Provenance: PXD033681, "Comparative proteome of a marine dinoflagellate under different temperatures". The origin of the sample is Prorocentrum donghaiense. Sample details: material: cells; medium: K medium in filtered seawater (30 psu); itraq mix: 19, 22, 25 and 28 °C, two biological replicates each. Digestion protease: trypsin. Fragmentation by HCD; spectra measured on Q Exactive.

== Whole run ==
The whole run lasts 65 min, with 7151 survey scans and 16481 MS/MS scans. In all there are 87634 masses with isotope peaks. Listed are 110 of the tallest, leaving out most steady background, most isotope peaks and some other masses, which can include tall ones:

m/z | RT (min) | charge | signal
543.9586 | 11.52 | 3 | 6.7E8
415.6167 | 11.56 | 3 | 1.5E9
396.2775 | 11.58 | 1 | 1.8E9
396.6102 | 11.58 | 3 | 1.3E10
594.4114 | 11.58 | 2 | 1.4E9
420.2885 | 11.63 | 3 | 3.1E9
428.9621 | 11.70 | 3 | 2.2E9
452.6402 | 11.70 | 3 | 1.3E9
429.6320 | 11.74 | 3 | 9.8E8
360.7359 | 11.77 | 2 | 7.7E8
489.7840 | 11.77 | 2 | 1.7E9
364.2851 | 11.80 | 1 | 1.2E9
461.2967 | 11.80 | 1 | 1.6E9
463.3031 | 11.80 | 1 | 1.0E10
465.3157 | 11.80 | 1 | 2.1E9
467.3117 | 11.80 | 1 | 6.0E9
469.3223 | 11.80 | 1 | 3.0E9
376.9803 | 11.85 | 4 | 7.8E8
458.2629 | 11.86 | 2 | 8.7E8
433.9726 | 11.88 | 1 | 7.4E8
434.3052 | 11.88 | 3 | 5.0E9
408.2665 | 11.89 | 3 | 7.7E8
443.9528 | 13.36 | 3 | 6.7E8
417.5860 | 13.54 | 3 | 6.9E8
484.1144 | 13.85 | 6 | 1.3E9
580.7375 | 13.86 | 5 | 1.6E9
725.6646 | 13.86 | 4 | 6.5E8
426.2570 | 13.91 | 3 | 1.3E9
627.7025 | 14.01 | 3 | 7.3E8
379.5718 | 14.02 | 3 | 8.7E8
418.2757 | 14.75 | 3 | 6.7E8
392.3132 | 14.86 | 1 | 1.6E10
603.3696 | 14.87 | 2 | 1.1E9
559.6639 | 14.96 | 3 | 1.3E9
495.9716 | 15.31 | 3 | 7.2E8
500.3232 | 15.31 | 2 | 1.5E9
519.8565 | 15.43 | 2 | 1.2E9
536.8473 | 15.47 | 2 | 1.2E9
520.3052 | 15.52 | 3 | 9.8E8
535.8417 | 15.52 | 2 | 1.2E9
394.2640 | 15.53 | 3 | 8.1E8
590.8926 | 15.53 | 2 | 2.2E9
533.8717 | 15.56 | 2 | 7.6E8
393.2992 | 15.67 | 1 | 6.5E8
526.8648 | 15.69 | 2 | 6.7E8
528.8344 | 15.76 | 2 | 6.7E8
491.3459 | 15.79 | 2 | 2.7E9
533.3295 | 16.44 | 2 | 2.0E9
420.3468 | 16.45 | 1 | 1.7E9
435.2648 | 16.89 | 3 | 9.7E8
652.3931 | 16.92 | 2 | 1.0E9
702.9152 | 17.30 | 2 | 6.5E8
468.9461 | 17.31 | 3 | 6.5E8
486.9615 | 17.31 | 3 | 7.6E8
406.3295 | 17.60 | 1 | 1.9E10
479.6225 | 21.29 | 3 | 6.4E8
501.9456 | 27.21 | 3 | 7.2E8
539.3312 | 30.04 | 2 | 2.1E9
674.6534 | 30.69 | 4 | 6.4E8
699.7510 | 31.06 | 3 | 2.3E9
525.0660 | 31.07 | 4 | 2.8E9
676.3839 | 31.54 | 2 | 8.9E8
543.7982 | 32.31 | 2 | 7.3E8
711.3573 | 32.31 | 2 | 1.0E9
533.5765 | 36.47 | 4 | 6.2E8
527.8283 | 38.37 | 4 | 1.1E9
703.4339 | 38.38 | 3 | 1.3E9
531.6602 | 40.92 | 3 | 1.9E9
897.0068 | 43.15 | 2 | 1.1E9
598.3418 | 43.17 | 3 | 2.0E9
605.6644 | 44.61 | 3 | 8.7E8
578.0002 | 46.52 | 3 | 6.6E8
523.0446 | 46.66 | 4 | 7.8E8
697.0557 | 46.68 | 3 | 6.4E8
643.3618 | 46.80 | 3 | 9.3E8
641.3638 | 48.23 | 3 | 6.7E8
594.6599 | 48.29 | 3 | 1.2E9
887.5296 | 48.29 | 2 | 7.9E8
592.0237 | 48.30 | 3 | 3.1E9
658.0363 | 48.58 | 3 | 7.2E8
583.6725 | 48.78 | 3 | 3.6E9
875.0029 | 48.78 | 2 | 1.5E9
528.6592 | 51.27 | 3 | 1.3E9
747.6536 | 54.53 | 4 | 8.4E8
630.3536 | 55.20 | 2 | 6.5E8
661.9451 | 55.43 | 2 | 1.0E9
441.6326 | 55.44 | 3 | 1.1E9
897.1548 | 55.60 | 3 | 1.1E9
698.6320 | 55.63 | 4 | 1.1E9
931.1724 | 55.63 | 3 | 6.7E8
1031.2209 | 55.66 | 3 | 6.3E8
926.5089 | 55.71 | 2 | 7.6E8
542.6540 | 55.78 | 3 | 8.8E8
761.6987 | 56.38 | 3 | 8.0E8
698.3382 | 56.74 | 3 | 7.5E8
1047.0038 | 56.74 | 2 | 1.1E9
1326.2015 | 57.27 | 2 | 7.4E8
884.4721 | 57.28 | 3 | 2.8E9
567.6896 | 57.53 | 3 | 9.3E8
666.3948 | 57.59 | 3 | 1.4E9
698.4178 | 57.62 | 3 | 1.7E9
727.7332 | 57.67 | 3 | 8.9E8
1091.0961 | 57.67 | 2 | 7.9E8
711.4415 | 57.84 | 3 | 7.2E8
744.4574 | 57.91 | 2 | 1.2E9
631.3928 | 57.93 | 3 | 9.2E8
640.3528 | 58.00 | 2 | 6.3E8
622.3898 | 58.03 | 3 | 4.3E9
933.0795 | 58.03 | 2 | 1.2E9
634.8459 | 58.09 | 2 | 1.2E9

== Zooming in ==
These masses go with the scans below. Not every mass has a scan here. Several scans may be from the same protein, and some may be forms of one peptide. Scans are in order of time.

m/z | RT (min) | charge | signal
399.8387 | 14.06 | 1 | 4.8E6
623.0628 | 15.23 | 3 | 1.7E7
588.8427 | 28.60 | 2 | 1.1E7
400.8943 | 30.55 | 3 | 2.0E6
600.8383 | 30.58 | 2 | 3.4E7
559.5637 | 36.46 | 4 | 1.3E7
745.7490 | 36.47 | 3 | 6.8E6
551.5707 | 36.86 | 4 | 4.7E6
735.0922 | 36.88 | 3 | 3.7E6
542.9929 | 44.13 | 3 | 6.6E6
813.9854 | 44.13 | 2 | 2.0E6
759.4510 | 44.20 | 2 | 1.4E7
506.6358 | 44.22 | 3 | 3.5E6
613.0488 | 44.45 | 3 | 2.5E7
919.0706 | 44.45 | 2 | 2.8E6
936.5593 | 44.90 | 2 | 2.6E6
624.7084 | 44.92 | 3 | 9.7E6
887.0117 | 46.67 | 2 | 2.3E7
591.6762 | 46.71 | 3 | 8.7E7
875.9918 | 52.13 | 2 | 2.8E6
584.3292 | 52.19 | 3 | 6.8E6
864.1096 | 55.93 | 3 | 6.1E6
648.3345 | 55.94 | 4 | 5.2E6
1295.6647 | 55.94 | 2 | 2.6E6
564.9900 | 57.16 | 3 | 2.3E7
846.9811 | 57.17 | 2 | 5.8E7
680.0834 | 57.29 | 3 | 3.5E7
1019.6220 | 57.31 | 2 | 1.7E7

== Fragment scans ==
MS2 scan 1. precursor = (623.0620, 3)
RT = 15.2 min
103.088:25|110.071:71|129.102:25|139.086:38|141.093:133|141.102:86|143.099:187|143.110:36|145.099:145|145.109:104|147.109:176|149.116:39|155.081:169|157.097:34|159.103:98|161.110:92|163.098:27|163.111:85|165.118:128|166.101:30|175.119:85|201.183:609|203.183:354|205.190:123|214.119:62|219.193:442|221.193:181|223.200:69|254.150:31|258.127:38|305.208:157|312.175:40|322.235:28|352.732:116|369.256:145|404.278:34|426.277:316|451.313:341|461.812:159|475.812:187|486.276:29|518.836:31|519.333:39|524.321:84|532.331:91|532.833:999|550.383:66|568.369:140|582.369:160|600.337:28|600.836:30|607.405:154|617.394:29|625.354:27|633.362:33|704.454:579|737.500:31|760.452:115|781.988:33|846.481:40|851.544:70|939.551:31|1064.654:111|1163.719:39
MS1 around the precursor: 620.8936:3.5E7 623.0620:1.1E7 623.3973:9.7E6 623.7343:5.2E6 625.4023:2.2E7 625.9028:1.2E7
Peak labels: 451.313 is y1+ +K[iTRAQ8plex]; 550.383 is y2+ +V; 607.405 is y3+ +G; 704.454 is y4+ +P; 352.732 is y4++; 737.500 is b1+ +[iTRAQ8plex]-K[iTRAQ8plex]; 369.256 is b1++; 851.544 is b2+ +N; 426.277 is b2++; 475.812 is b3++ +V; 1064.654 is b4+ +N; 532.833 is b4++; 1163.719 is b5+ +V; 582.369 is b5++; 524.321 is b4-NH3++; 617.394 is precursor-NH3+++; 129.102 is internal GV-CO; 155.081 is internal PG; 157.097 is internal GV; 305.208 is tag ion
Candidate sequences:
- [iTRAQ8plex]-K[iTRAQ8plex]NVNVPGVK[iTRAQ8plex] (confidence 90%)
Source protein: Pyruvate kinase (PCOR1329_LOCUS84705, A0ABN9YED9, Prorocentrum cordatum)

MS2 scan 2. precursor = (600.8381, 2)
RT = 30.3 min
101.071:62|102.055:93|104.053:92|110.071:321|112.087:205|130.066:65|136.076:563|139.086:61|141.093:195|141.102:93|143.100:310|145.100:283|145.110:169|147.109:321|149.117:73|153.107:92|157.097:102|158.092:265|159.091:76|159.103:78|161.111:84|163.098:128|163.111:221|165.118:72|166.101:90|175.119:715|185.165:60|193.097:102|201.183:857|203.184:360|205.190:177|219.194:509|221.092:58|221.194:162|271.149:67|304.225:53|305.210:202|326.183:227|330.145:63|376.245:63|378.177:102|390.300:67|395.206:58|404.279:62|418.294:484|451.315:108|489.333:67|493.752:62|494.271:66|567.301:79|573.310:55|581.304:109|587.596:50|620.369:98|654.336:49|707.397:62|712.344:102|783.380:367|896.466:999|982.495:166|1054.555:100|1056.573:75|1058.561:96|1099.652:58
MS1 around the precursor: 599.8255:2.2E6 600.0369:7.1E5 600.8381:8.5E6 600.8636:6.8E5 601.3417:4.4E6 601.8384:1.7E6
Peak labels: 175.119 is y1+ +R; 395.206 is y3+ +GY; 494.271 is y4+ +V; 581.304 is y5+ +S; 712.344 is y6+ +M; 783.380 is y7+ +A; 418.294 is b1+ +[iTRAQ8plex]-L; 489.333 is b2+ +A; 620.369 is b3+ +M; 707.397 is b4+ +S; 158.092 is y1-NH3+; 378.177 is y3-NH3+; 390.300 is a1+; 104.053 is M immonium; 112.087 is R-NH3 immonium; 136.076 is Y immonium; 305.210 is tag ion
Candidate sequences:
- [iTRAQ8plex]-LAMSVGYR (confidence 99%)
Source protein: Acetyl-CoA carboxylase (PCOR1329_LOCUS72362, A0ABN9X0Q4, Prorocentrum cordatum)

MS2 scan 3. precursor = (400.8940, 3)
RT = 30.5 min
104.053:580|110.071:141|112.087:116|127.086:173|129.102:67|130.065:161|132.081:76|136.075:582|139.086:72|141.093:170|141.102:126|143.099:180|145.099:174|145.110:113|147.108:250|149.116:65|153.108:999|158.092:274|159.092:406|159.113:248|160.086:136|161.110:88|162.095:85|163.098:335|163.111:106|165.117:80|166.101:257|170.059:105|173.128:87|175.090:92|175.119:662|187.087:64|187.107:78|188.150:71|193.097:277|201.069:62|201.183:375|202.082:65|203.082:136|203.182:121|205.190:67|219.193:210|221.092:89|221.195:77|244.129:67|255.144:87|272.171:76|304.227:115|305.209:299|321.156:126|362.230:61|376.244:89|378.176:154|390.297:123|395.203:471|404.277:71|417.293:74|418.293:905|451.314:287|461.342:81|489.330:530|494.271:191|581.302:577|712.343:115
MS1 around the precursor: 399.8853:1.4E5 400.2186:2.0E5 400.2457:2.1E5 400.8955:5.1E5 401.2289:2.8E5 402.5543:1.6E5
The same neutral mass as scan 2, in a different charge state and at about the same time. Shared peaks include that scan's b1+, b2+, y1+, y3+, y4+, y5+ and y6+.
Peak labels: 175.119 is y1+ +R; 395.203 is y3+ +GY; 494.271 is y4+ +V; 581.302 is y5+ +S; 712.343 is y6+ +M; 418.293 is b1+ +[iTRAQ8plex]-L; 489.330 is b2+ +A; 158.092 is y1-NH3+; 321.156 is y2-NH3+; 378.176 is y3-NH3+; 390.297 is a1+; 461.342 is a2+; 159.113 is internal SV-CO; 187.107 is internal SV; 193.097 is internal GY-CO; 221.092 is internal GY; 244.129 is internal SVG; 104.053 is M immonium; 112.087 is R-NH3 immonium; 136.075 is Y immonium; 305.209 is tag ion
Candidate sequences:
- [iTRAQ8plex]-LAMSVGYR (confidence 99%)
Source protein: Acetyl-CoA carboxylase (PCOR1329_LOCUS72362, A0ABN9X0Q4, Prorocentrum cordatum)

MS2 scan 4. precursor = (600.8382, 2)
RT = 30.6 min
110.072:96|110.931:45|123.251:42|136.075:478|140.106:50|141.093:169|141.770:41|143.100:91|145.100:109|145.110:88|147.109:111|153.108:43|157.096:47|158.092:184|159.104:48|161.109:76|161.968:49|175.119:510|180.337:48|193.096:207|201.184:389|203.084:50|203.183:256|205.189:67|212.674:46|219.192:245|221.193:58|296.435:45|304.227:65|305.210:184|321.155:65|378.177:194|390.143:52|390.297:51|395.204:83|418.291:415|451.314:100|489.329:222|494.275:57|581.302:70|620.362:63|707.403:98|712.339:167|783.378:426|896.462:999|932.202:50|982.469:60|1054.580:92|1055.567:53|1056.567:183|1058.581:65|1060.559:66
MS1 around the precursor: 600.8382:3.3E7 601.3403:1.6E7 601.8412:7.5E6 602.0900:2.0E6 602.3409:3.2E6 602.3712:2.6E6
The same precursor as scan 2 and at about the same time. Shared peaks include that scan's b3+, b4+, y1+, y3+, y4+, y5+, y6+ and y7+.
Peak labels: 175.119 is y1+ +R; 395.204 is y3+ +GY; 494.275 is y4+ +V; 581.302 is y5+ +S; 712.339 is y6+ +M; 783.378 is y7+ +A; 418.291 is b1+ +[iTRAQ8plex]-L; 489.329 is b2+ +A; 620.362 is b3+ +M; 707.403 is b4+ +S; 158.092 is y1-NH3+; 321.155 is y2-NH3+; 378.177 is y3-NH3+; 390.297 is a1+; 157.096 is internal VG; 203.084 is internal AM; 136.075 is Y immonium; 305.210 is tag ion
Candidate sequences:
- [iTRAQ8plex]-LAMSVGYR (confidence 99%)
Source protein: Acetyl-CoA carboxylase (PCOR1329_LOCUS72362, A0ABN9X0Q4, Prorocentrum cordatum)

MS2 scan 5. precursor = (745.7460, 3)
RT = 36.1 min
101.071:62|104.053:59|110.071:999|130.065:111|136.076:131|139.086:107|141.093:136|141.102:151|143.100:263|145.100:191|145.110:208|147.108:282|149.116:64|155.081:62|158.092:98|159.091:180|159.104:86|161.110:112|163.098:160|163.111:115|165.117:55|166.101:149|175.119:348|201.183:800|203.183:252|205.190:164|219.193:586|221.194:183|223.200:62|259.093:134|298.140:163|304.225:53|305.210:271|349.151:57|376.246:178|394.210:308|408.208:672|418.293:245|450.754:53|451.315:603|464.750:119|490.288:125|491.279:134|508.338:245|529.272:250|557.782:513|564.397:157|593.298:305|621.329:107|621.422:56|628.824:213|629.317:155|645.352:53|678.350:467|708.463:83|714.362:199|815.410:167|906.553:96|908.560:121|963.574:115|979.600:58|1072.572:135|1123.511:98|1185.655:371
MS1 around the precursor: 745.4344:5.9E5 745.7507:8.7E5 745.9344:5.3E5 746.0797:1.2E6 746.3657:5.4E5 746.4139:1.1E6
Peak labels: 451.315 is y1+ +K[iTRAQ8plex]; 564.397 is y2+ +L; 908.560 is y6+; 979.600 is y7+ +A; 376.246 is b1+ +[iTRAQ8plex]-A; 490.288 is b2+ +N; 621.329 is b3+ +M; 678.350 is b4+ +G; 815.410 is b5+ +H; 408.208 is b5++; 464.750 is b6++ +L; 529.272 is b7++ +E; 557.782 is b8++ +G; 593.298 is b9++ +A; 628.824 is b10++ +A; 104.053 is M immonium; 110.071 is H immonium; 305.210 is tag ion
Candidate sequences:
- [iTRAQ8plex]-ANMGHLEGAAASSGLLK[iTRAQ8plex] (confidence 99%)
Source protein: Uncharacterized protein (PCOR1329_LOCUS63255, A0ABN9W3Y1, Prorocentrum cordatum)

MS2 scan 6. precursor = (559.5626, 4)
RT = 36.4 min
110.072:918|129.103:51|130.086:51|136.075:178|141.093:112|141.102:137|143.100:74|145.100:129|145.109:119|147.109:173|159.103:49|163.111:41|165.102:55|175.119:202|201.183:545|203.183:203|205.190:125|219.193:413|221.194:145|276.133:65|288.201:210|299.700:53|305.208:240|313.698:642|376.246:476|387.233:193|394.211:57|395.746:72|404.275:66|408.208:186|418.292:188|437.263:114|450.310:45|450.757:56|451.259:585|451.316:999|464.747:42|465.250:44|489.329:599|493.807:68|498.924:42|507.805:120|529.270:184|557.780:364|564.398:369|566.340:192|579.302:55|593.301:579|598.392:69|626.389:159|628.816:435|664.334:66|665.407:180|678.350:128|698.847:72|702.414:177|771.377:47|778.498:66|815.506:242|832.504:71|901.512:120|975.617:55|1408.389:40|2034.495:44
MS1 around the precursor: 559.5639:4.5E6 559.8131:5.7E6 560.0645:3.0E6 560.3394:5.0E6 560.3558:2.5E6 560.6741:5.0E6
The same neutral mass as scan 5, at another charge and at about the same time. Recurring here: that scan's b5++, b6++, b7++, b8++, b9++, b10++, y1+ and y2+.
Peak labels: 451.316 is y1+ +K[iTRAQ8plex]; 564.398 is y2+ +L; 376.246 is b1+ +[iTRAQ8plex]-A; 678.350 is b4+ +NMG; 408.208 is b5++ +H; 464.747 is b6++ +L; 529.270 is b7++ +E; 557.780 is b8++ +G; 593.301 is b9++ +A; 628.816 is b10++ +A; 664.334 is b11++ +A; 698.847 is b12-H2O++; 110.072 is H immonium; 305.208 is tag ion; 465.250 is b6++ iso1
Candidate sequences:
- [iTRAQ8plex]-ANMGHLEGAAASSGLLK[iTRAQ8plex] (confidence 99%)
Source protein: Uncharacterized protein (PCOR1329_LOCUS63255, A0ABN9W3Y1, Prorocentrum cordatum)

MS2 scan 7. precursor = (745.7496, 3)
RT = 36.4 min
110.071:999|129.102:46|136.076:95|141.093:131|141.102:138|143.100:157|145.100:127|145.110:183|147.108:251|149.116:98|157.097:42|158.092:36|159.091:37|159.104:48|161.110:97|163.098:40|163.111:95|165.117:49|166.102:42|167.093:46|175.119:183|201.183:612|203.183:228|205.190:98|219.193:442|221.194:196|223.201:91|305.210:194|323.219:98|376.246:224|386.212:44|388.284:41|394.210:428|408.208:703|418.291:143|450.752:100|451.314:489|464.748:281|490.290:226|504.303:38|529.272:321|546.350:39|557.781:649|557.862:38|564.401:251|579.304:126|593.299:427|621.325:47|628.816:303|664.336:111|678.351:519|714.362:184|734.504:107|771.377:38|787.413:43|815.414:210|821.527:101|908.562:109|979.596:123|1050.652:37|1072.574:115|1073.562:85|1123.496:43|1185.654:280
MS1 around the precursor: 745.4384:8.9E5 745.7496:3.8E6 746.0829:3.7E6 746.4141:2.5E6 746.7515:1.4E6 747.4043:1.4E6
Same neutral mass as scan 6, at another charge and at about the same time. Recurring here: scan 6's b6++, b7++, b8++, b9++, b10++, b11++, y1+ and y2+.
Peak labels: 451.314 is y1+ +K[iTRAQ8plex]; 564.401 is y2+ +L; 734.504 is y4+ +GL; 821.527 is y5+ +S; 908.562 is y6+ +S; 979.596 is y7+ +A; 1050.652 is y8+ +A; 376.246 is b1+ +[iTRAQ8plex]-A; 490.290 is b2+ +N; 621.325 is b3+ +M; 678.351 is b4+ +G; 815.414 is b5+ +H; 408.208 is b5++; 464.748 is b6++ +L; 529.272 is b7++ +E; 557.781 is b8++ +G; 593.299 is b9++ +A; 628.816 is b10++ +A; 664.336 is b11++ +A; 771.377 is b14-NH3++; 787.413 is a5+; 110.071 is H immonium; 305.210 is tag ion
Candidate sequences:
- [iTRAQ8plex]-ANMGHLEGAAASSGLLK[iTRAQ8plex] (confidence 99%)
Source protein: Uncharacterized protein (PCOR1329_LOCUS63255, A0ABN9W3Y1, Prorocentrum cordatum)

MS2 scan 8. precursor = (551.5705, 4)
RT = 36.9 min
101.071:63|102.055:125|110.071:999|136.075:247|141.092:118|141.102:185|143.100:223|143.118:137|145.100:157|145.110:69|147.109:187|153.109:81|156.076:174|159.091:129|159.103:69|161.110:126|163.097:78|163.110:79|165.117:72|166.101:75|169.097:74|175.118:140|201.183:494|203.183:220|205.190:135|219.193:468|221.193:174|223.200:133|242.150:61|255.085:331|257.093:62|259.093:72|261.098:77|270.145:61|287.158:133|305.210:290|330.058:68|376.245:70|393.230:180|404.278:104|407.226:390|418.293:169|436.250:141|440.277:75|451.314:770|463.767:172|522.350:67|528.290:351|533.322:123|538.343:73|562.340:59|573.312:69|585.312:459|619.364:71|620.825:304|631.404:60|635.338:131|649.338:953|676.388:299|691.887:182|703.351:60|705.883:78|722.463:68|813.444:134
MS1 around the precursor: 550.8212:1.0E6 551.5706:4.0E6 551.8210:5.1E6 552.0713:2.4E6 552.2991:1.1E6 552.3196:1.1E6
Peak labels: 451.314 is y1+ +K[iTRAQ8plex]; 722.463 is y4+ +GLT; 619.364 is b3+ +[iTRAQ8plex]-SNI; 676.388 is b4+ +G; 813.444 is b5+ +H; 407.226 is b5++; 463.767 is b6++ +L; 528.290 is b7++ +E; 585.312 is b9++ +GG; 620.825 is b10++ +A; 649.338 is b11++ +G; 705.883 is b12++ +L; 242.150 is internal AGL; 102.055 is E immonium; 110.071 is H immonium; 305.210 is tag ion
Candidate sequences:
- [iTRAQ8plex]-SNIGHLEGGAGLAGLTK[iTRAQ8plex] (confidence 99%)
Source protein: Uncharacterized protein (PCOR1329_LOCUS63255, A0ABN9W3Y1, Prorocentrum cordatum)

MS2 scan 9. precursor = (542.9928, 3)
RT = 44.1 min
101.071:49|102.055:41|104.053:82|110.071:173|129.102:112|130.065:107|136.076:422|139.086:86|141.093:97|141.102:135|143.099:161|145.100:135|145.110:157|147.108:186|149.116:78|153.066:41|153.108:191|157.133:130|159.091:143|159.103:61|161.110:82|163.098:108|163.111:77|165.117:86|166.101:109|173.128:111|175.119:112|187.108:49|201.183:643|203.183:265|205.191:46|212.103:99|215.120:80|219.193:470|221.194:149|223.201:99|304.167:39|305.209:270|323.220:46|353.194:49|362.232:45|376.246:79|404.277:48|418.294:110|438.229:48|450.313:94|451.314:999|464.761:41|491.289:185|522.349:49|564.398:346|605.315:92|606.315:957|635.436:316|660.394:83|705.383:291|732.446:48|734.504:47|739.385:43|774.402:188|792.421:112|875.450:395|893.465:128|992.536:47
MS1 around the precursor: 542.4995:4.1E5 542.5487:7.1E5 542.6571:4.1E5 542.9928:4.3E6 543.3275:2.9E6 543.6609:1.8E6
Peak labels: 451.314 is y1+ +K[iTRAQ8plex]; 564.398 is y2+ +L; 635.436 is y3+ +A; 734.504 is y4+ +V; 491.289 is b1+ +[iTRAQ8plex]-W; 606.315 is b2+ +D; 705.383 is b3+ +V; 792.421 is b4+ +S; 893.465 is b5+ +T; 992.536 is b6+ +V; 774.402 is b4-H2O+; 875.450 is b5-H2O+; 187.108 is internal VS; 159.091 is W immonium; 305.209 is tag ion
Candidate sequences:
- [iTRAQ8plex]-WDVSTVALK[iTRAQ8plex] (confidence 99%)
Source protein: Protein kinase domain-containing protein (PCOR1329_LOCUS75014, A0ABN9XF98, Prorocentrum cordatum)

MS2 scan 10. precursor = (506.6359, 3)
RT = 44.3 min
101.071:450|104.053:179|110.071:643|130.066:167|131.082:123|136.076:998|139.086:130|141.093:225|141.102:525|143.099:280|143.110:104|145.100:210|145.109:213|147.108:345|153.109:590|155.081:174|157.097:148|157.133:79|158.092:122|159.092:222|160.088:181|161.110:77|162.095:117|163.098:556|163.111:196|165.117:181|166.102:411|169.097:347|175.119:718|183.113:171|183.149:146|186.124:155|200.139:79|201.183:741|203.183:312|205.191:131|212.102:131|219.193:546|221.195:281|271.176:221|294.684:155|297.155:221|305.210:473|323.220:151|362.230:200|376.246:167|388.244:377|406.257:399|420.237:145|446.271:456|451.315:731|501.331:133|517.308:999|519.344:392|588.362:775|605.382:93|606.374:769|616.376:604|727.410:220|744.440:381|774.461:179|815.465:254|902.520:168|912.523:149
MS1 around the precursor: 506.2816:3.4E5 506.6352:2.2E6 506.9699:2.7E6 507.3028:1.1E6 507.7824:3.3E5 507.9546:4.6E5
Peak labels: 175.119 is y1+ +R; 446.271 is y4+ +SAL; 517.308 is y5+ +A; 616.376 is y6+ +V; 744.440 is y7+ +Q; 815.465 is y8+ +A; 912.523 is y9+ +P; 406.257 is b1+ +[iTRAQ8plex]-T; 519.344 is b2+ +L; 606.374 is b3+ +S; 774.461 is b5+ +PA; 902.520 is b6+ +Q; 158.092 is y1-NH3+; 271.176 is y2-NH3+; 727.410 is y7-NH3+; 501.331 is b2-H2O+; 588.362 is b3-H2O+; 297.155 is internal PAQ; 101.071 is Q immonium; 305.210 is tag ion
Candidate sequences:
- [iTRAQ8plex]-TLSPAQVASALR (confidence 99%)
Source protein: Uncharacterized protein (PCOR1329_LOCUS63255, A0ABN9W3Y1, Prorocentrum cordatum)

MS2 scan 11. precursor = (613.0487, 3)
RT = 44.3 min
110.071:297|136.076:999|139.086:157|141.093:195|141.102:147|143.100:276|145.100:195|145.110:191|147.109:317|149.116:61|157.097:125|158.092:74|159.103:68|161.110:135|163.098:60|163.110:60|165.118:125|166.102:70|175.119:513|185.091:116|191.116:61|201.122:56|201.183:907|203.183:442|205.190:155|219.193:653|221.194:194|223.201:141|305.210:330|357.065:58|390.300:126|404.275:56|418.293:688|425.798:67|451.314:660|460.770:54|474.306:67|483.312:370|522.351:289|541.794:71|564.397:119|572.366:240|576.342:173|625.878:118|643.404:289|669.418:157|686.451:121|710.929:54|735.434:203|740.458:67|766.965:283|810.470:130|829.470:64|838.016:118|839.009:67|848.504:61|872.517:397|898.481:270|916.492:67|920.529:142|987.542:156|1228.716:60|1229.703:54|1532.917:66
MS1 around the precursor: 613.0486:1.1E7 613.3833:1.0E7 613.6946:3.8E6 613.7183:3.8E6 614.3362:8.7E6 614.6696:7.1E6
Peak labels: 175.119 is y1+ +R; 474.306 is y4+ +SLV; 686.451 is y6+ +VL; 872.517 is y8+ +GE; 987.542 is y9+ +D; 418.293 is b1+ +[iTRAQ8plex]-L; 425.798 is b2++ +K[iTRAQ8plex]; 483.312 is b3++ +D; 576.342 is b5++ +GE; 625.878 is b6++ +V; 158.092 is y1-NH3+; 669.418 is y6-NH3+; 390.300 is a1+; 305.210 is tag ion
Candidate sequences:
- [iTRAQ8plex]-LK[iTRAQ8plex]DGEVLSLVR (confidence 99%)
Source protein: Uncharacterized protein (PCOR1329_LOCUS63255, A0ABN9W3Y1, Prorocentrum cordatum)

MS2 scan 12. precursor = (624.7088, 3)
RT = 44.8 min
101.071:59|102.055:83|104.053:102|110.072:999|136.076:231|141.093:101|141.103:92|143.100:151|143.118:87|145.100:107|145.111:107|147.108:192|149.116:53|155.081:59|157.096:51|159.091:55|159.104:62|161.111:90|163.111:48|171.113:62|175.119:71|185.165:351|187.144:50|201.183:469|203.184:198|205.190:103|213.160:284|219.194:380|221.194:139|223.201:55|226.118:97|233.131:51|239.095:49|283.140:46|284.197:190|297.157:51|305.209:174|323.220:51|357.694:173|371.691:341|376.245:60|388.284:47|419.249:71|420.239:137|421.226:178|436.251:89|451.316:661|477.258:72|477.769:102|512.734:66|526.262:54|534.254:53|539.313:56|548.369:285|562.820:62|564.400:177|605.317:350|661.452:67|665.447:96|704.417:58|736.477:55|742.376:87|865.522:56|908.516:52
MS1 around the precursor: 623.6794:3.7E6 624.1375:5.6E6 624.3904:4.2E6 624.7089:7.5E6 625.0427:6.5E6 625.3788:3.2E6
Peak labels: 451.316 is y1+ +K[iTRAQ8plex]; 564.400 is y2+ +L; 665.447 is y3+ +T; 736.477 is y4+ +A; 865.522 is y5+ +E; 213.160 is b2+ +IV; 284.197 is b3+ +A; 908.516 is b10+; 185.165 is a2+; 283.140 is internal GPQ; 297.157 is internal PQA; 101.071 is Q immonium; 102.055 is E immonium; 305.209 is tag ion
Candidate sequences:
- IVAVTGPQAAVEATLK[iTRAQ8plex] (confidence 99%)
Source protein: Alanine--tRNA ligase (PCOR1329_LOCUS26152, A0ABN9S382, Prorocentrum cordatum)

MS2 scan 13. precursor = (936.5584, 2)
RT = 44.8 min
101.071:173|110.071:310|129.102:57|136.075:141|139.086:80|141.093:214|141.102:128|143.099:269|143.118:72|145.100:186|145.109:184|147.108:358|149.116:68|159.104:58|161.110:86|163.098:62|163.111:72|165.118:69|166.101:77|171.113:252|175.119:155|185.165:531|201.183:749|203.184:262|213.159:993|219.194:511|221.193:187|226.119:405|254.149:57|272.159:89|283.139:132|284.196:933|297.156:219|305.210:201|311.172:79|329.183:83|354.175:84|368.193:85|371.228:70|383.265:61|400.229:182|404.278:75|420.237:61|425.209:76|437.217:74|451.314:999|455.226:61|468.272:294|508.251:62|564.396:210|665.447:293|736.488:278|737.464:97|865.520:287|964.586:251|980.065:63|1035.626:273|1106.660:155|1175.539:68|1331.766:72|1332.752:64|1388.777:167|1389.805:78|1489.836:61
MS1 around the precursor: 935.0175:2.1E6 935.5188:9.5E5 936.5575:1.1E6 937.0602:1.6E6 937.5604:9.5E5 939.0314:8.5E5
Same neutral mass as scan 12, at another charge and at about the same time. Recurring here: that scan's b2+, b3+, y1+, y2+, y3+, y4+ and y5+.
Peak labels: 451.314 is y1+ +K[iTRAQ8plex]; 564.396 is y2+ +L; 665.447 is y3+ +T; 736.488 is y4+ +A; 865.520 is y5+ +E; 964.586 is y6+ +V; 1035.626 is y7+ +A; 1106.660 is y8+ +A; 1331.766 is y10+ +PQ; 1388.777 is y11+ +G; 1489.836 is y12+ +T; 213.159 is b2+ +IV; 284.196 is b3+ +A; 383.265 is b4+ +V; 185.165 is a2+; 143.118 is internal VA-CO; 171.113 is internal VA; 226.119 is internal PQ; 254.149 is internal AVT-H2O; 272.159 is internal AVT; 283.139 is internal GPQ; 354.175 is internal GPQA; 371.228 is internal VAVT; 101.071 is Q immonium; 305.210 is tag ion
Candidate sequences:
- IVAVTGPQAAVEATLK[iTRAQ8plex] (confidence 99%)
Source protein: Alanine--tRNA ligase (PCOR1329_LOCUS26152, A0ABN9S382, Prorocentrum cordatum)

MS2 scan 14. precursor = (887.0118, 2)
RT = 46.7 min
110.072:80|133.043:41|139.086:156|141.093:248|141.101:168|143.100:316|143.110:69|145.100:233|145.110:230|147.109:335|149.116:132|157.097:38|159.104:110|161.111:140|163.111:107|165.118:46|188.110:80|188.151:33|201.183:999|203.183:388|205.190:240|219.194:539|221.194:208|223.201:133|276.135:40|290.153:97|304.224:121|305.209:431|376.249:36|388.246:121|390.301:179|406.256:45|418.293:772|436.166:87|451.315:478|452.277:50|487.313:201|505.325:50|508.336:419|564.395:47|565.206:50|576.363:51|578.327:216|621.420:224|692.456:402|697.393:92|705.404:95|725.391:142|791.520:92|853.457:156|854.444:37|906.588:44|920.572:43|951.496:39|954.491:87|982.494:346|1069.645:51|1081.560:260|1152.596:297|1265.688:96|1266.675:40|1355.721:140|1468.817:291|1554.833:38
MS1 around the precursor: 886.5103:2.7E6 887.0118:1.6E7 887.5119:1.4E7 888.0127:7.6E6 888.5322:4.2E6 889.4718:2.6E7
Peak labels: 451.315 is y1+ +K[iTRAQ8plex]; 508.336 is y2+ +G; 621.420 is y3+ +L; 692.456 is y4+ +A; 791.520 is y5+ +V; 920.572 is y6+ +E; 1355.721 is y9+ +C[Carbamidomethyl]FQ; 418.293 is b1+ +[iTRAQ8plex]-I; 578.327 is b2+ +C[Carbamidomethyl]; 725.391 is b3+ +F; 853.457 is b4+ +Q; 982.494 is b5+ +E; 1081.560 is b6+ +V; 1152.596 is b7+ +A; 1265.688 is b8+ +L; 452.277 is y6-NH3++; 390.301 is a1+; 697.393 is a3+; 954.491 is a5+; 436.166 is internal C[Carbamidomethyl]FQ; 565.206 is internal C[Carbamidomethyl]FQE; 133.043 is C(cam) immonium; 305.209 is tag ion
Candidate sequences:
- [iTRAQ8plex]-IC[Carbamidomethyl]FQEVALGK[iTRAQ8plex] (confidence 99%)
Source protein: Alanine--tRNA ligase (PCOR1329_LOCUS26152, A0ABN9S382, Prorocentrum cordatum)

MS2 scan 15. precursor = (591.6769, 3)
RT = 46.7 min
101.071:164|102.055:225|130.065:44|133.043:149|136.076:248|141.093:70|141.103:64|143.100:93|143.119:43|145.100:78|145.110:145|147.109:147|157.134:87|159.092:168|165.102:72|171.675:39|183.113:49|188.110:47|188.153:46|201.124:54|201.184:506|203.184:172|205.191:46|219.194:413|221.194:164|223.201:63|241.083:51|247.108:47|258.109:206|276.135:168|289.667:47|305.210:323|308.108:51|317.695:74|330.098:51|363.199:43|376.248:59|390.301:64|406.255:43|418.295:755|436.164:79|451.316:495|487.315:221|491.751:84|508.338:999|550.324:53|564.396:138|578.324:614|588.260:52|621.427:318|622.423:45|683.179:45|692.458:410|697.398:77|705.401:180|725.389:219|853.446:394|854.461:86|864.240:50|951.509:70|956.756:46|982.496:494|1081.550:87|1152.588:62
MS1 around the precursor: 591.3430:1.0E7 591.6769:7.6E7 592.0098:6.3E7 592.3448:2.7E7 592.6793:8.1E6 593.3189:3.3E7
Same neutral mass as scan 14, in a different charge state and at about the same time. Recurring here: scan 14's b4+, b5+, b6+, b7+, y1+, y2+, y3+ and y4+.
Peak labels: 451.316 is y1+ +K[iTRAQ8plex]; 508.338 is y2+ +G; 621.427 is y3+ +L; 692.458 is y4+ +A; 418.295 is b1+ +[iTRAQ8plex]-I; 578.324 is b2+ +C[Carbamidomethyl]; 725.389 is b3+ +F; 853.446 is b4+ +Q; 982.496 is b5+ +E; 1081.550 is b6+ +V; 1152.588 is b7+ +A; 390.301 is a1+; 550.324 is a2+; 697.398 is a3+; 258.109 is internal QE; 276.135 is internal FQ; 436.164 is internal C[Carbamidomethyl]FQ; 101.071 is Q immonium; 102.055 is E immonium; 133.043 is C(cam) immonium; 305.210 is tag ion
Candidate sequences:
- [iTRAQ8plex]-IC[Carbamidomethyl]FQEVALGK[iTRAQ8plex] (confidence 99%)
Source protein: Alanine--tRNA ligase (PCOR1329_LOCUS26152, A0ABN9S382, Prorocentrum cordatum)

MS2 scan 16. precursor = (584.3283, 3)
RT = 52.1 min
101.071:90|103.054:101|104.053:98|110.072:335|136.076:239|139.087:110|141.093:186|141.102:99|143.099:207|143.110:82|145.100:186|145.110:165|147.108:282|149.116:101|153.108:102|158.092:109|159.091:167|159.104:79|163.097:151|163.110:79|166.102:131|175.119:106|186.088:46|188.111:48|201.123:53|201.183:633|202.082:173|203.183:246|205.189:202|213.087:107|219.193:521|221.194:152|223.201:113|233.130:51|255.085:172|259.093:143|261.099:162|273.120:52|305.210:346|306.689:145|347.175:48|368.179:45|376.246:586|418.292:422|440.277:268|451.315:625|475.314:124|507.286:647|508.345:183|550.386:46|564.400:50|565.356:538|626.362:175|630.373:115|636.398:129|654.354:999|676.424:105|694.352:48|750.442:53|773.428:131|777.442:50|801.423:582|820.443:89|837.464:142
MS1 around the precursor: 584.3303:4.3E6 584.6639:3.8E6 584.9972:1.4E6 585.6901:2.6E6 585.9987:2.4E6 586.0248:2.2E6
Peak labels: 451.315 is y1+ +K[iTRAQ8plex]; 565.356 is y3+ +GG; 636.398 is y4+ +A; 750.442 is y5+ +N; 837.464 is y6+ +S; 376.246 is b1+ +[iTRAQ8plex]-A; 507.286 is b2+ +M; 654.354 is b3+ +F; 801.423 is b4+ +F; 820.443 is y6-NH3+; 626.362 is a3+; 773.428 is a4+; 186.088 is internal AGG; 104.053 is M immonium; 305.210 is tag ion
Candidate sequences:
- [iTRAQ8plex]-AMFFISNAGGK[iTRAQ8plex] (confidence 99%)
Source protein: Alanine--tRNA ligase (PCOR1329_LOCUS26152, A0ABN9S382, Prorocentrum cordatum)

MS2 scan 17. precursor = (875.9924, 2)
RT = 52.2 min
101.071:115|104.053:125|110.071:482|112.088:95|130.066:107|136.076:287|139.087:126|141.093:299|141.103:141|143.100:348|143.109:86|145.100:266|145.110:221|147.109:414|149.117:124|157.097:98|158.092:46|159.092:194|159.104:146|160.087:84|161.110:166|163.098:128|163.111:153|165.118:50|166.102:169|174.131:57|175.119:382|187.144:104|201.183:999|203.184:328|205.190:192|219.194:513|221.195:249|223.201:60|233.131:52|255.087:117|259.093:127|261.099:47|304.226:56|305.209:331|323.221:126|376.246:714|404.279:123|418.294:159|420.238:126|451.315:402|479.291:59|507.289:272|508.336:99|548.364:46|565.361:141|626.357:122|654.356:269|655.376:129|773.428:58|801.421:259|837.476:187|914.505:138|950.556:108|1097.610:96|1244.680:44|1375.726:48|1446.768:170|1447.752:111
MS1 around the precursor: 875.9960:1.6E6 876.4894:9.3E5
Same neutral mass as scan 16, at another charge and at about the same time. Recurring here: scan 16's b1+, b2+, b3+, b4+, y1+, y3+ and y6+.
Peak labels: 451.315 is y1+ +K[iTRAQ8plex]; 508.336 is y2+ +G; 565.361 is y3+ +G; 837.476 is y6+ +SNA; 950.556 is y7+ +I; 1097.610 is y8+ +F; 1244.680 is y9+ +F; 1375.726 is y10+ +M; 376.246 is b1+ +[iTRAQ8plex]-A; 507.289 is b2+ +M; 654.356 is b3+ +F; 801.421 is b4+ +F; 914.505 is b5+ +I; 479.291 is a2+; 626.357 is a3+; 773.428 is a4+; 104.053 is M immonium; 305.209 is tag ion
Candidate sequences:
- [iTRAQ8plex]-AMFFISNAGGK[iTRAQ8plex] (confidence 99%)
Source protein: Alanine--tRNA ligase (PCOR1329_LOCUS26152, A0ABN9S382, Prorocentrum cordatum)

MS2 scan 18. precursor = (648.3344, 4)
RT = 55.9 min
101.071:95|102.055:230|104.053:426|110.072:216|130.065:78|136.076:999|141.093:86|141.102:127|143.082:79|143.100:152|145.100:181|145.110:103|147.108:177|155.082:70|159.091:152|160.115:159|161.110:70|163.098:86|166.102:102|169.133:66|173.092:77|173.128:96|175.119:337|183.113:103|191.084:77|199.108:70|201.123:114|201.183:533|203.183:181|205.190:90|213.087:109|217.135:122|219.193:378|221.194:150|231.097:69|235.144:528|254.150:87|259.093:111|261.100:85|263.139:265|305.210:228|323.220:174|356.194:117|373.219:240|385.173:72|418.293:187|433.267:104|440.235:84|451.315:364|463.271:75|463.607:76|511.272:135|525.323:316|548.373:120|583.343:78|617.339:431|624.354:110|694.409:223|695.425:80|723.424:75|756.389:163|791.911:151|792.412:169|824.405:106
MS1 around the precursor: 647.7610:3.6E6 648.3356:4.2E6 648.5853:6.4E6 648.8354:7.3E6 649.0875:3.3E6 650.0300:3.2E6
Peak labels: 175.119 is y1+ +R; 373.219 is y3+ +PT; 617.339 is y5+ +PF; 525.323 is y6++ +K[iTRAQ8plex]; 756.389 is y10++; 791.911 is y11++ +A; 263.139 is b2+ +YV; 356.194 is y3-NH3+; 235.144 is a2+; 102.055 is E immonium; 104.053 is M immonium; 136.076 is Y immonium; 305.210 is tag ion; 792.412 is y11++ iso1
Candidate sequences:
- YVVTATEMLASMEDK[iTRAQ8plex]PFPTR (confidence 90%)
Source protein: Pyruvate kinase (PCOR1329_LOCUS84705, A0ABN9YED9, Prorocentrum cordatum)

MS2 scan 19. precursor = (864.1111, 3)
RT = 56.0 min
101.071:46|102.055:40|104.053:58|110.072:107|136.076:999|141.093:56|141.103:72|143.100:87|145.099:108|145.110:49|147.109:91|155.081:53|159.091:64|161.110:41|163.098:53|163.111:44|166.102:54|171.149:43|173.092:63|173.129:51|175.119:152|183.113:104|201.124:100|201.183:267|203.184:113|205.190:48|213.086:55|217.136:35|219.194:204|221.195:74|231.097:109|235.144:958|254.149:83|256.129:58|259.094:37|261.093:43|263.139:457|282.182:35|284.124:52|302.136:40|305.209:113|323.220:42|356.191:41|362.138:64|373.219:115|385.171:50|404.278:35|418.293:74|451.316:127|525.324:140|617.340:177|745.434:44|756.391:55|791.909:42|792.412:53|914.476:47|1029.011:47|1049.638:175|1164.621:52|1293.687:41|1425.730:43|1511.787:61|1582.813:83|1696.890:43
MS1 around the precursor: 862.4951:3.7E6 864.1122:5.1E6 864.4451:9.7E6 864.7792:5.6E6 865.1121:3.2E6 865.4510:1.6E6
The same neutral mass as scan 18, in a different charge state and at about the same time. The peaks in common include scan 18's b2+, y1+, y3+, y5+, y6++, y10++ and y11++.
Peak labels: 175.119 is y1+ +R; 373.219 is y3+ +PT; 617.340 is y5+ +PF; 1049.638 is y6+ +K[iTRAQ8plex]; 525.324 is y6++; 1293.687 is y8+ +ED; 1511.787 is y10+ +SM; 756.391 is y10++; 1582.813 is y11+ +A; 791.909 is y11++; 1029.011 is y15++; 263.139 is b2+ +YV; 356.191 is y3-NH3+; 235.144 is a2+; 155.081 is internal TA-H2O; 173.092 is internal TA; 173.129 is internal VT-CO; 183.113 is internal VT-H2O; 201.124 is internal VT; 213.086 is internal TE-H2O; 231.097 is internal TE; 284.124 is internal ATE-H2O; 302.136 is internal ATE; 362.138 is internal TEM; 102.055 is E immonium; 104.053 is M immonium; 136.076 is Y immonium; 792.412 is y11++ iso1
Candidate sequences:
- YVVTATEMLASMEDK[iTRAQ8plex]PFPTR (confidence 90%)
Source protein: Pyruvate kinase (PCOR1329_LOCUS84705, A0ABN9YED9, Prorocentrum cordatum)

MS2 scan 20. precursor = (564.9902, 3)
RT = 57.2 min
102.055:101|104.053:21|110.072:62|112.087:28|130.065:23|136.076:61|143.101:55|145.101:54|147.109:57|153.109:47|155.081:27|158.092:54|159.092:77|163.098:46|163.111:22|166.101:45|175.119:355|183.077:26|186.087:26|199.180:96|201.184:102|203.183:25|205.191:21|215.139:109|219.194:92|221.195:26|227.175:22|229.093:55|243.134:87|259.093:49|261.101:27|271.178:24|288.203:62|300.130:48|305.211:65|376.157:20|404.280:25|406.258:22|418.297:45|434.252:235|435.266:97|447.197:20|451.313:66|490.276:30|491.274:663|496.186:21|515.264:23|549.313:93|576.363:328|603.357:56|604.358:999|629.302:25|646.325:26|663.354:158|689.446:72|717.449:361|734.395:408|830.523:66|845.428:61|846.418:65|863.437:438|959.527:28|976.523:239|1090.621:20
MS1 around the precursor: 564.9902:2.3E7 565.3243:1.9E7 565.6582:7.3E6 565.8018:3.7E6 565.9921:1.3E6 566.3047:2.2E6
Peak labels: 175.119 is y1+ +R; 288.203 is y2+ +L; 435.266 is y3+ +F; 549.313 is y4+ +N; 663.354 is y5+ +N; 734.395 is y6+ +A; 863.437 is y7+ +E; 976.523 is y8+ +L; 434.252 is b1+ +[iTRAQ8plex]-E; 491.274 is b2+ +G; 604.358 is b3+ +L; 717.449 is b4+ +I; 830.523 is b5+ +L; 158.092 is y1-NH3+; 271.178 is y2-NH3+; 646.325 is y5-NH3+; 845.428 is y7-H2O+; 846.418 is y7-NH3+; 406.258 is a1+; 576.363 is a3+; 689.446 is a4+; 186.087 is internal AN; 199.180 is internal LI-CO; 215.139 is internal LE-CO; 227.175 is internal LI; 229.093 is internal NN; 243.134 is internal LE; 300.130 is internal ANN; 376.157 is internal NNF; 447.197 is internal ANNF; 102.055 is E immonium; 112.087 is R-NH3 immonium; 305.211 is tag ion
Candidate sequences:
- [iTRAQ8plex]-EGLILEANNFLR (confidence 99%)
Source protein: Alanine--tRNA ligase (PCOR1329_LOCUS26152, A0ABN9S382, Prorocentrum cordatum)

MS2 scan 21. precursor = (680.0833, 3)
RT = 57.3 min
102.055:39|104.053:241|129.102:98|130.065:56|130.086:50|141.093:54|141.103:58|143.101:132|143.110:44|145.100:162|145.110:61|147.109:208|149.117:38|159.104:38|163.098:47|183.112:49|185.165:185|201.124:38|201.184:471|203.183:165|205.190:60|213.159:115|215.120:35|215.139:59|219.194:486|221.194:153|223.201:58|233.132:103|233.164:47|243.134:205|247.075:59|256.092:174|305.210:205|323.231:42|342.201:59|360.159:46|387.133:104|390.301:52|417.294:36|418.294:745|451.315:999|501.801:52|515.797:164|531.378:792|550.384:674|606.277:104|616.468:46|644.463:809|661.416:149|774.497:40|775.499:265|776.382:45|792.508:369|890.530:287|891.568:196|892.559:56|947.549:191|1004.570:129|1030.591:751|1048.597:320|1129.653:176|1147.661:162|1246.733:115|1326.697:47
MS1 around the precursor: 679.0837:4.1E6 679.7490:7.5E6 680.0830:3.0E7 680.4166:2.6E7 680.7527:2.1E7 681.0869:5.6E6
Peak labels: 451.315 is y1+ +K[iTRAQ8plex]; 550.384 is y2+ +V; 792.508 is y4+ +LE; 418.294 is b1+ +[iTRAQ8plex]-I; 531.378 is b2+ +L; 644.463 is b3+ +I; 775.499 is b4+ +M; 890.530 is b5+ +D; 947.549 is b6+ +G; 1048.597 is b7+ +T; 1147.661 is b8+ +V; 1246.733 is b9+ +V; 661.416 is y3-H2O+; 774.497 is y4-H2O+; 1030.591 is b7-H2O+; 1129.653 is b8-H2O+; 390.301 is a1+; 616.468 is a3+; 183.112 is internal TV-H2O; 185.165 is internal VL-CO; 201.124 is internal TV; 213.159 is internal VL; 215.139 is internal LE-CO; 243.134 is internal LE; 247.075 is internal MD; 342.201 is internal VLE; 360.159 is internal IMD; 102.055 is E immonium; 104.053 is M immonium; 305.210 is tag ion
Candidate sequences:
- [iTRAQ8plex]-ILIMDGTVVLEVK[iTRAQ8plex] (confidence 99%)
Source protein: Pyruvate kinase (PCOR1329_LOCUS84705, A0ABN9YED9, Prorocentrum cordatum)

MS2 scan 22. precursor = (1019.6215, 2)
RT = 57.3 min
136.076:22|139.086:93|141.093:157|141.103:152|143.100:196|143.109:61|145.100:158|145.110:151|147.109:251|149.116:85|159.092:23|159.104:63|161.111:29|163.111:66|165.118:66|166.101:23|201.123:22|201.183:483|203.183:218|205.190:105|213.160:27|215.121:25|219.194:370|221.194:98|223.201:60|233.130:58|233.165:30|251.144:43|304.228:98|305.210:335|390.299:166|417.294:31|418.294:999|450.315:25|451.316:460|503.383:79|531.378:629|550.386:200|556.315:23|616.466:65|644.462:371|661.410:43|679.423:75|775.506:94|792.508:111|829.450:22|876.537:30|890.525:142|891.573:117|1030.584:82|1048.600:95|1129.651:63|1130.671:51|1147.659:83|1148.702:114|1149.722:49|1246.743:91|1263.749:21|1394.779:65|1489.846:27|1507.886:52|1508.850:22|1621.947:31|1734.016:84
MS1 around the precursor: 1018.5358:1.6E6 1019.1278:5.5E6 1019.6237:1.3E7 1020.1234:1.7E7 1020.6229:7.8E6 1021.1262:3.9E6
The same neutral mass as scan 21, in a different charge state and at about the same time. Shared peaks include scan 21's b4+, b5+, b7+, b8+, b9+, y1+, y2+ and y4+.
Peak labels: 451.316 is y1+ +K[iTRAQ8plex]; 550.386 is y2+ +V; 679.423 is y3+ +E; 792.508 is y4+ +L; 891.573 is y5+ +V; 1148.702 is y8+ +GTV; 1263.749 is y9+ +D; 1394.779 is y10+ +M; 1507.886 is y11+ +I; 418.294 is b1+ +[iTRAQ8plex]-I; 531.378 is b2+ +L; 644.462 is b3+ +I; 775.506 is b4+ +M; 890.525 is b5+ +D; 1048.600 is b7+ +GT; 1147.659 is b8+ +V; 1246.743 is b9+ +V; 661.410 is y3-H2O+; 1489.846 is y11-H2O+; 1030.584 is b7-H2O+; 1129.651 is b8-H2O+; 390.299 is a1+; 503.383 is a2+; 616.466 is a3+; 201.123 is internal TV; 213.160 is internal VL; 305.210 is tag ion
Candidate sequences:
- [iTRAQ8plex]-ILIMDGTVVLEVK[iTRAQ8plex] (confidence 99%)
Source protein: Pyruvate kinase (PCOR1329_LOCUS84705, A0ABN9YED9, Prorocentrum cordatum)

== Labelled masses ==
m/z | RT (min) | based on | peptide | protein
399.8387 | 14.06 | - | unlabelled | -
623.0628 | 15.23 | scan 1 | [iTRAQ8plex]-K[iTRAQ8plex]NVNVPGVK[iTRAQ8plex] | Pyruvate kinase (A0ABN9YED9)
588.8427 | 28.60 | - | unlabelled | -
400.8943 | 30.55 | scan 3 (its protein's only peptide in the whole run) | [iTRAQ8plex]-LAMSVGYR | Acetyl-CoA carboxylase (A0ABN9X0Q4) (rests on one peptide)
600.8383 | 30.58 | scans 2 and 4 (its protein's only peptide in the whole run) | [iTRAQ8plex]-LAMSVGYR | Acetyl-CoA carboxylase (A0ABN9X0Q4) (rests on one peptide)
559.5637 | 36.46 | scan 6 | [iTRAQ8plex]-ANMGHLEGAAASSGLLK[iTRAQ8plex] | Uncharacterized protein (A0ABN9W3Y1)
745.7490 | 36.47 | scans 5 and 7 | [iTRAQ8plex]-ANMGHLEGAAASSGLLK[iTRAQ8plex] | Uncharacterized protein (A0ABN9W3Y1)
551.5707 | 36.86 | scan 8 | [iTRAQ8plex]-SNIGHLEGGAGLAGLTK[iTRAQ8plex] | Uncharacterized protein (A0ABN9W3Y1)
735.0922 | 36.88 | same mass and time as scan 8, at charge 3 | [iTRAQ8plex]-SNIGHLEGGAGLAGLTK[iTRAQ8plex] | Uncharacterized protein (A0ABN9W3Y1)
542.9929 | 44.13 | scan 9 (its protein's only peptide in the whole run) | [iTRAQ8plex]-WDVSTVALK[iTRAQ8plex] | Protein kinase domain-containing protein (A0ABN9XF98) (rests on one peptide)
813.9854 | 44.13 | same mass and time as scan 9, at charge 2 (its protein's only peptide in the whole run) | [iTRAQ8plex]-WDVSTVALK[iTRAQ8plex] | Protein kinase domain-containing protein (A0ABN9XF98) (rests on one peptide)
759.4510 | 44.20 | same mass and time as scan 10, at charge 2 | [iTRAQ8plex]-TLSPAQVASALR | Uncharacterized protein (A0ABN9W3Y1)
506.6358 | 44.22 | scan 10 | [iTRAQ8plex]-TLSPAQVASALR | Uncharacterized protein (A0ABN9W3Y1)
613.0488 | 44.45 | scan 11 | [iTRAQ8plex]-LK[iTRAQ8plex]DGEVLSLVR | Uncharacterized protein (A0ABN9W3Y1)
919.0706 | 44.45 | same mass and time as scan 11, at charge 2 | [iTRAQ8plex]-LK[iTRAQ8plex]DGEVLSLVR | Uncharacterized protein (A0ABN9W3Y1)
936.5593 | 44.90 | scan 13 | IVAVTGPQAAVEATLK[iTRAQ8plex] | Alanine--tRNA ligase (A0ABN9S382)
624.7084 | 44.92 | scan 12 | IVAVTGPQAAVEATLK[iTRAQ8plex] | Alanine--tRNA ligase (A0ABN9S382)
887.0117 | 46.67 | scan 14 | [iTRAQ8plex]-IC[Carbamidomethyl]FQEVALGK[iTRAQ8plex] | Alanine--tRNA ligase (A0ABN9S382)
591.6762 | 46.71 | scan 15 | [iTRAQ8plex]-IC[Carbamidomethyl]FQEVALGK[iTRAQ8plex] | Alanine--tRNA ligase (A0ABN9S382)
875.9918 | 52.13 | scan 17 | [iTRAQ8plex]-AMFFISNAGGK[iTRAQ8plex] | Alanine--tRNA ligase (A0ABN9S382)
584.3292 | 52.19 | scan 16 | [iTRAQ8plex]-AMFFISNAGGK[iTRAQ8plex] | Alanine--tRNA ligase (A0ABN9S382)
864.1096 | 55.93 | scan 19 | YVVTATEMLASMEDK[iTRAQ8plex]PFPTR | Pyruvate kinase (A0ABN9YED9)
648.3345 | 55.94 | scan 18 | YVVTATEMLASMEDK[iTRAQ8plex]PFPTR | Pyruvate kinase (A0ABN9YED9)
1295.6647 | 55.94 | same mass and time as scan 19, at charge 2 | YVVTATEMLASMEDK[iTRAQ8plex]PFPTR | Pyruvate kinase (A0ABN9YED9)
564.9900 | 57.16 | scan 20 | [iTRAQ8plex]-EGLILEANNFLR | Alanine--tRNA ligase (A0ABN9S382)
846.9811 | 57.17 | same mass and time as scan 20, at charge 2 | [iTRAQ8plex]-EGLILEANNFLR | Alanine--tRNA ligase (A0ABN9S382)
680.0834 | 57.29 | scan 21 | [iTRAQ8plex]-ILIMDGTVVLEVK[iTRAQ8plex] | Pyruvate kinase (A0ABN9YED9)
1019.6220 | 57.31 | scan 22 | [iTRAQ8plex]-ILIMDGTVVLEVK[iTRAQ8plex] | Pyruvate kinase (A0ABN9YED9)

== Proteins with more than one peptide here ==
- Scans 1, 18, 19, 21 and 22: 3 peptides of Pyruvate kinase (PCOR1329_LOCUS84705, A0ABN9YED9, Prorocentrum cordatum). These scans cover residues 227-239, 260-268 and 375-394 of its 449 residues.
- Scans 5, 6, 7, 8, 10 and 11: 4 peptides of Uncharacterized protein (PCOR1329_LOCUS63255, A0ABN9W3Y1, Prorocentrum cordatum). These scans cover residues 4820-4830, 11617-11633, 13445-13456 and 13962-13978 of its 15912 residues.
- Scans 12, 13, 14, 15, 16, 17 and 20: 4 peptides of Alanine--tRNA ligase (PCOR1329_LOCUS26152, A0ABN9S382, Prorocentrum cordatum). These scans cover residues 701-710, 787-802, 921-931 and 1172-1183 of its 1208 residues.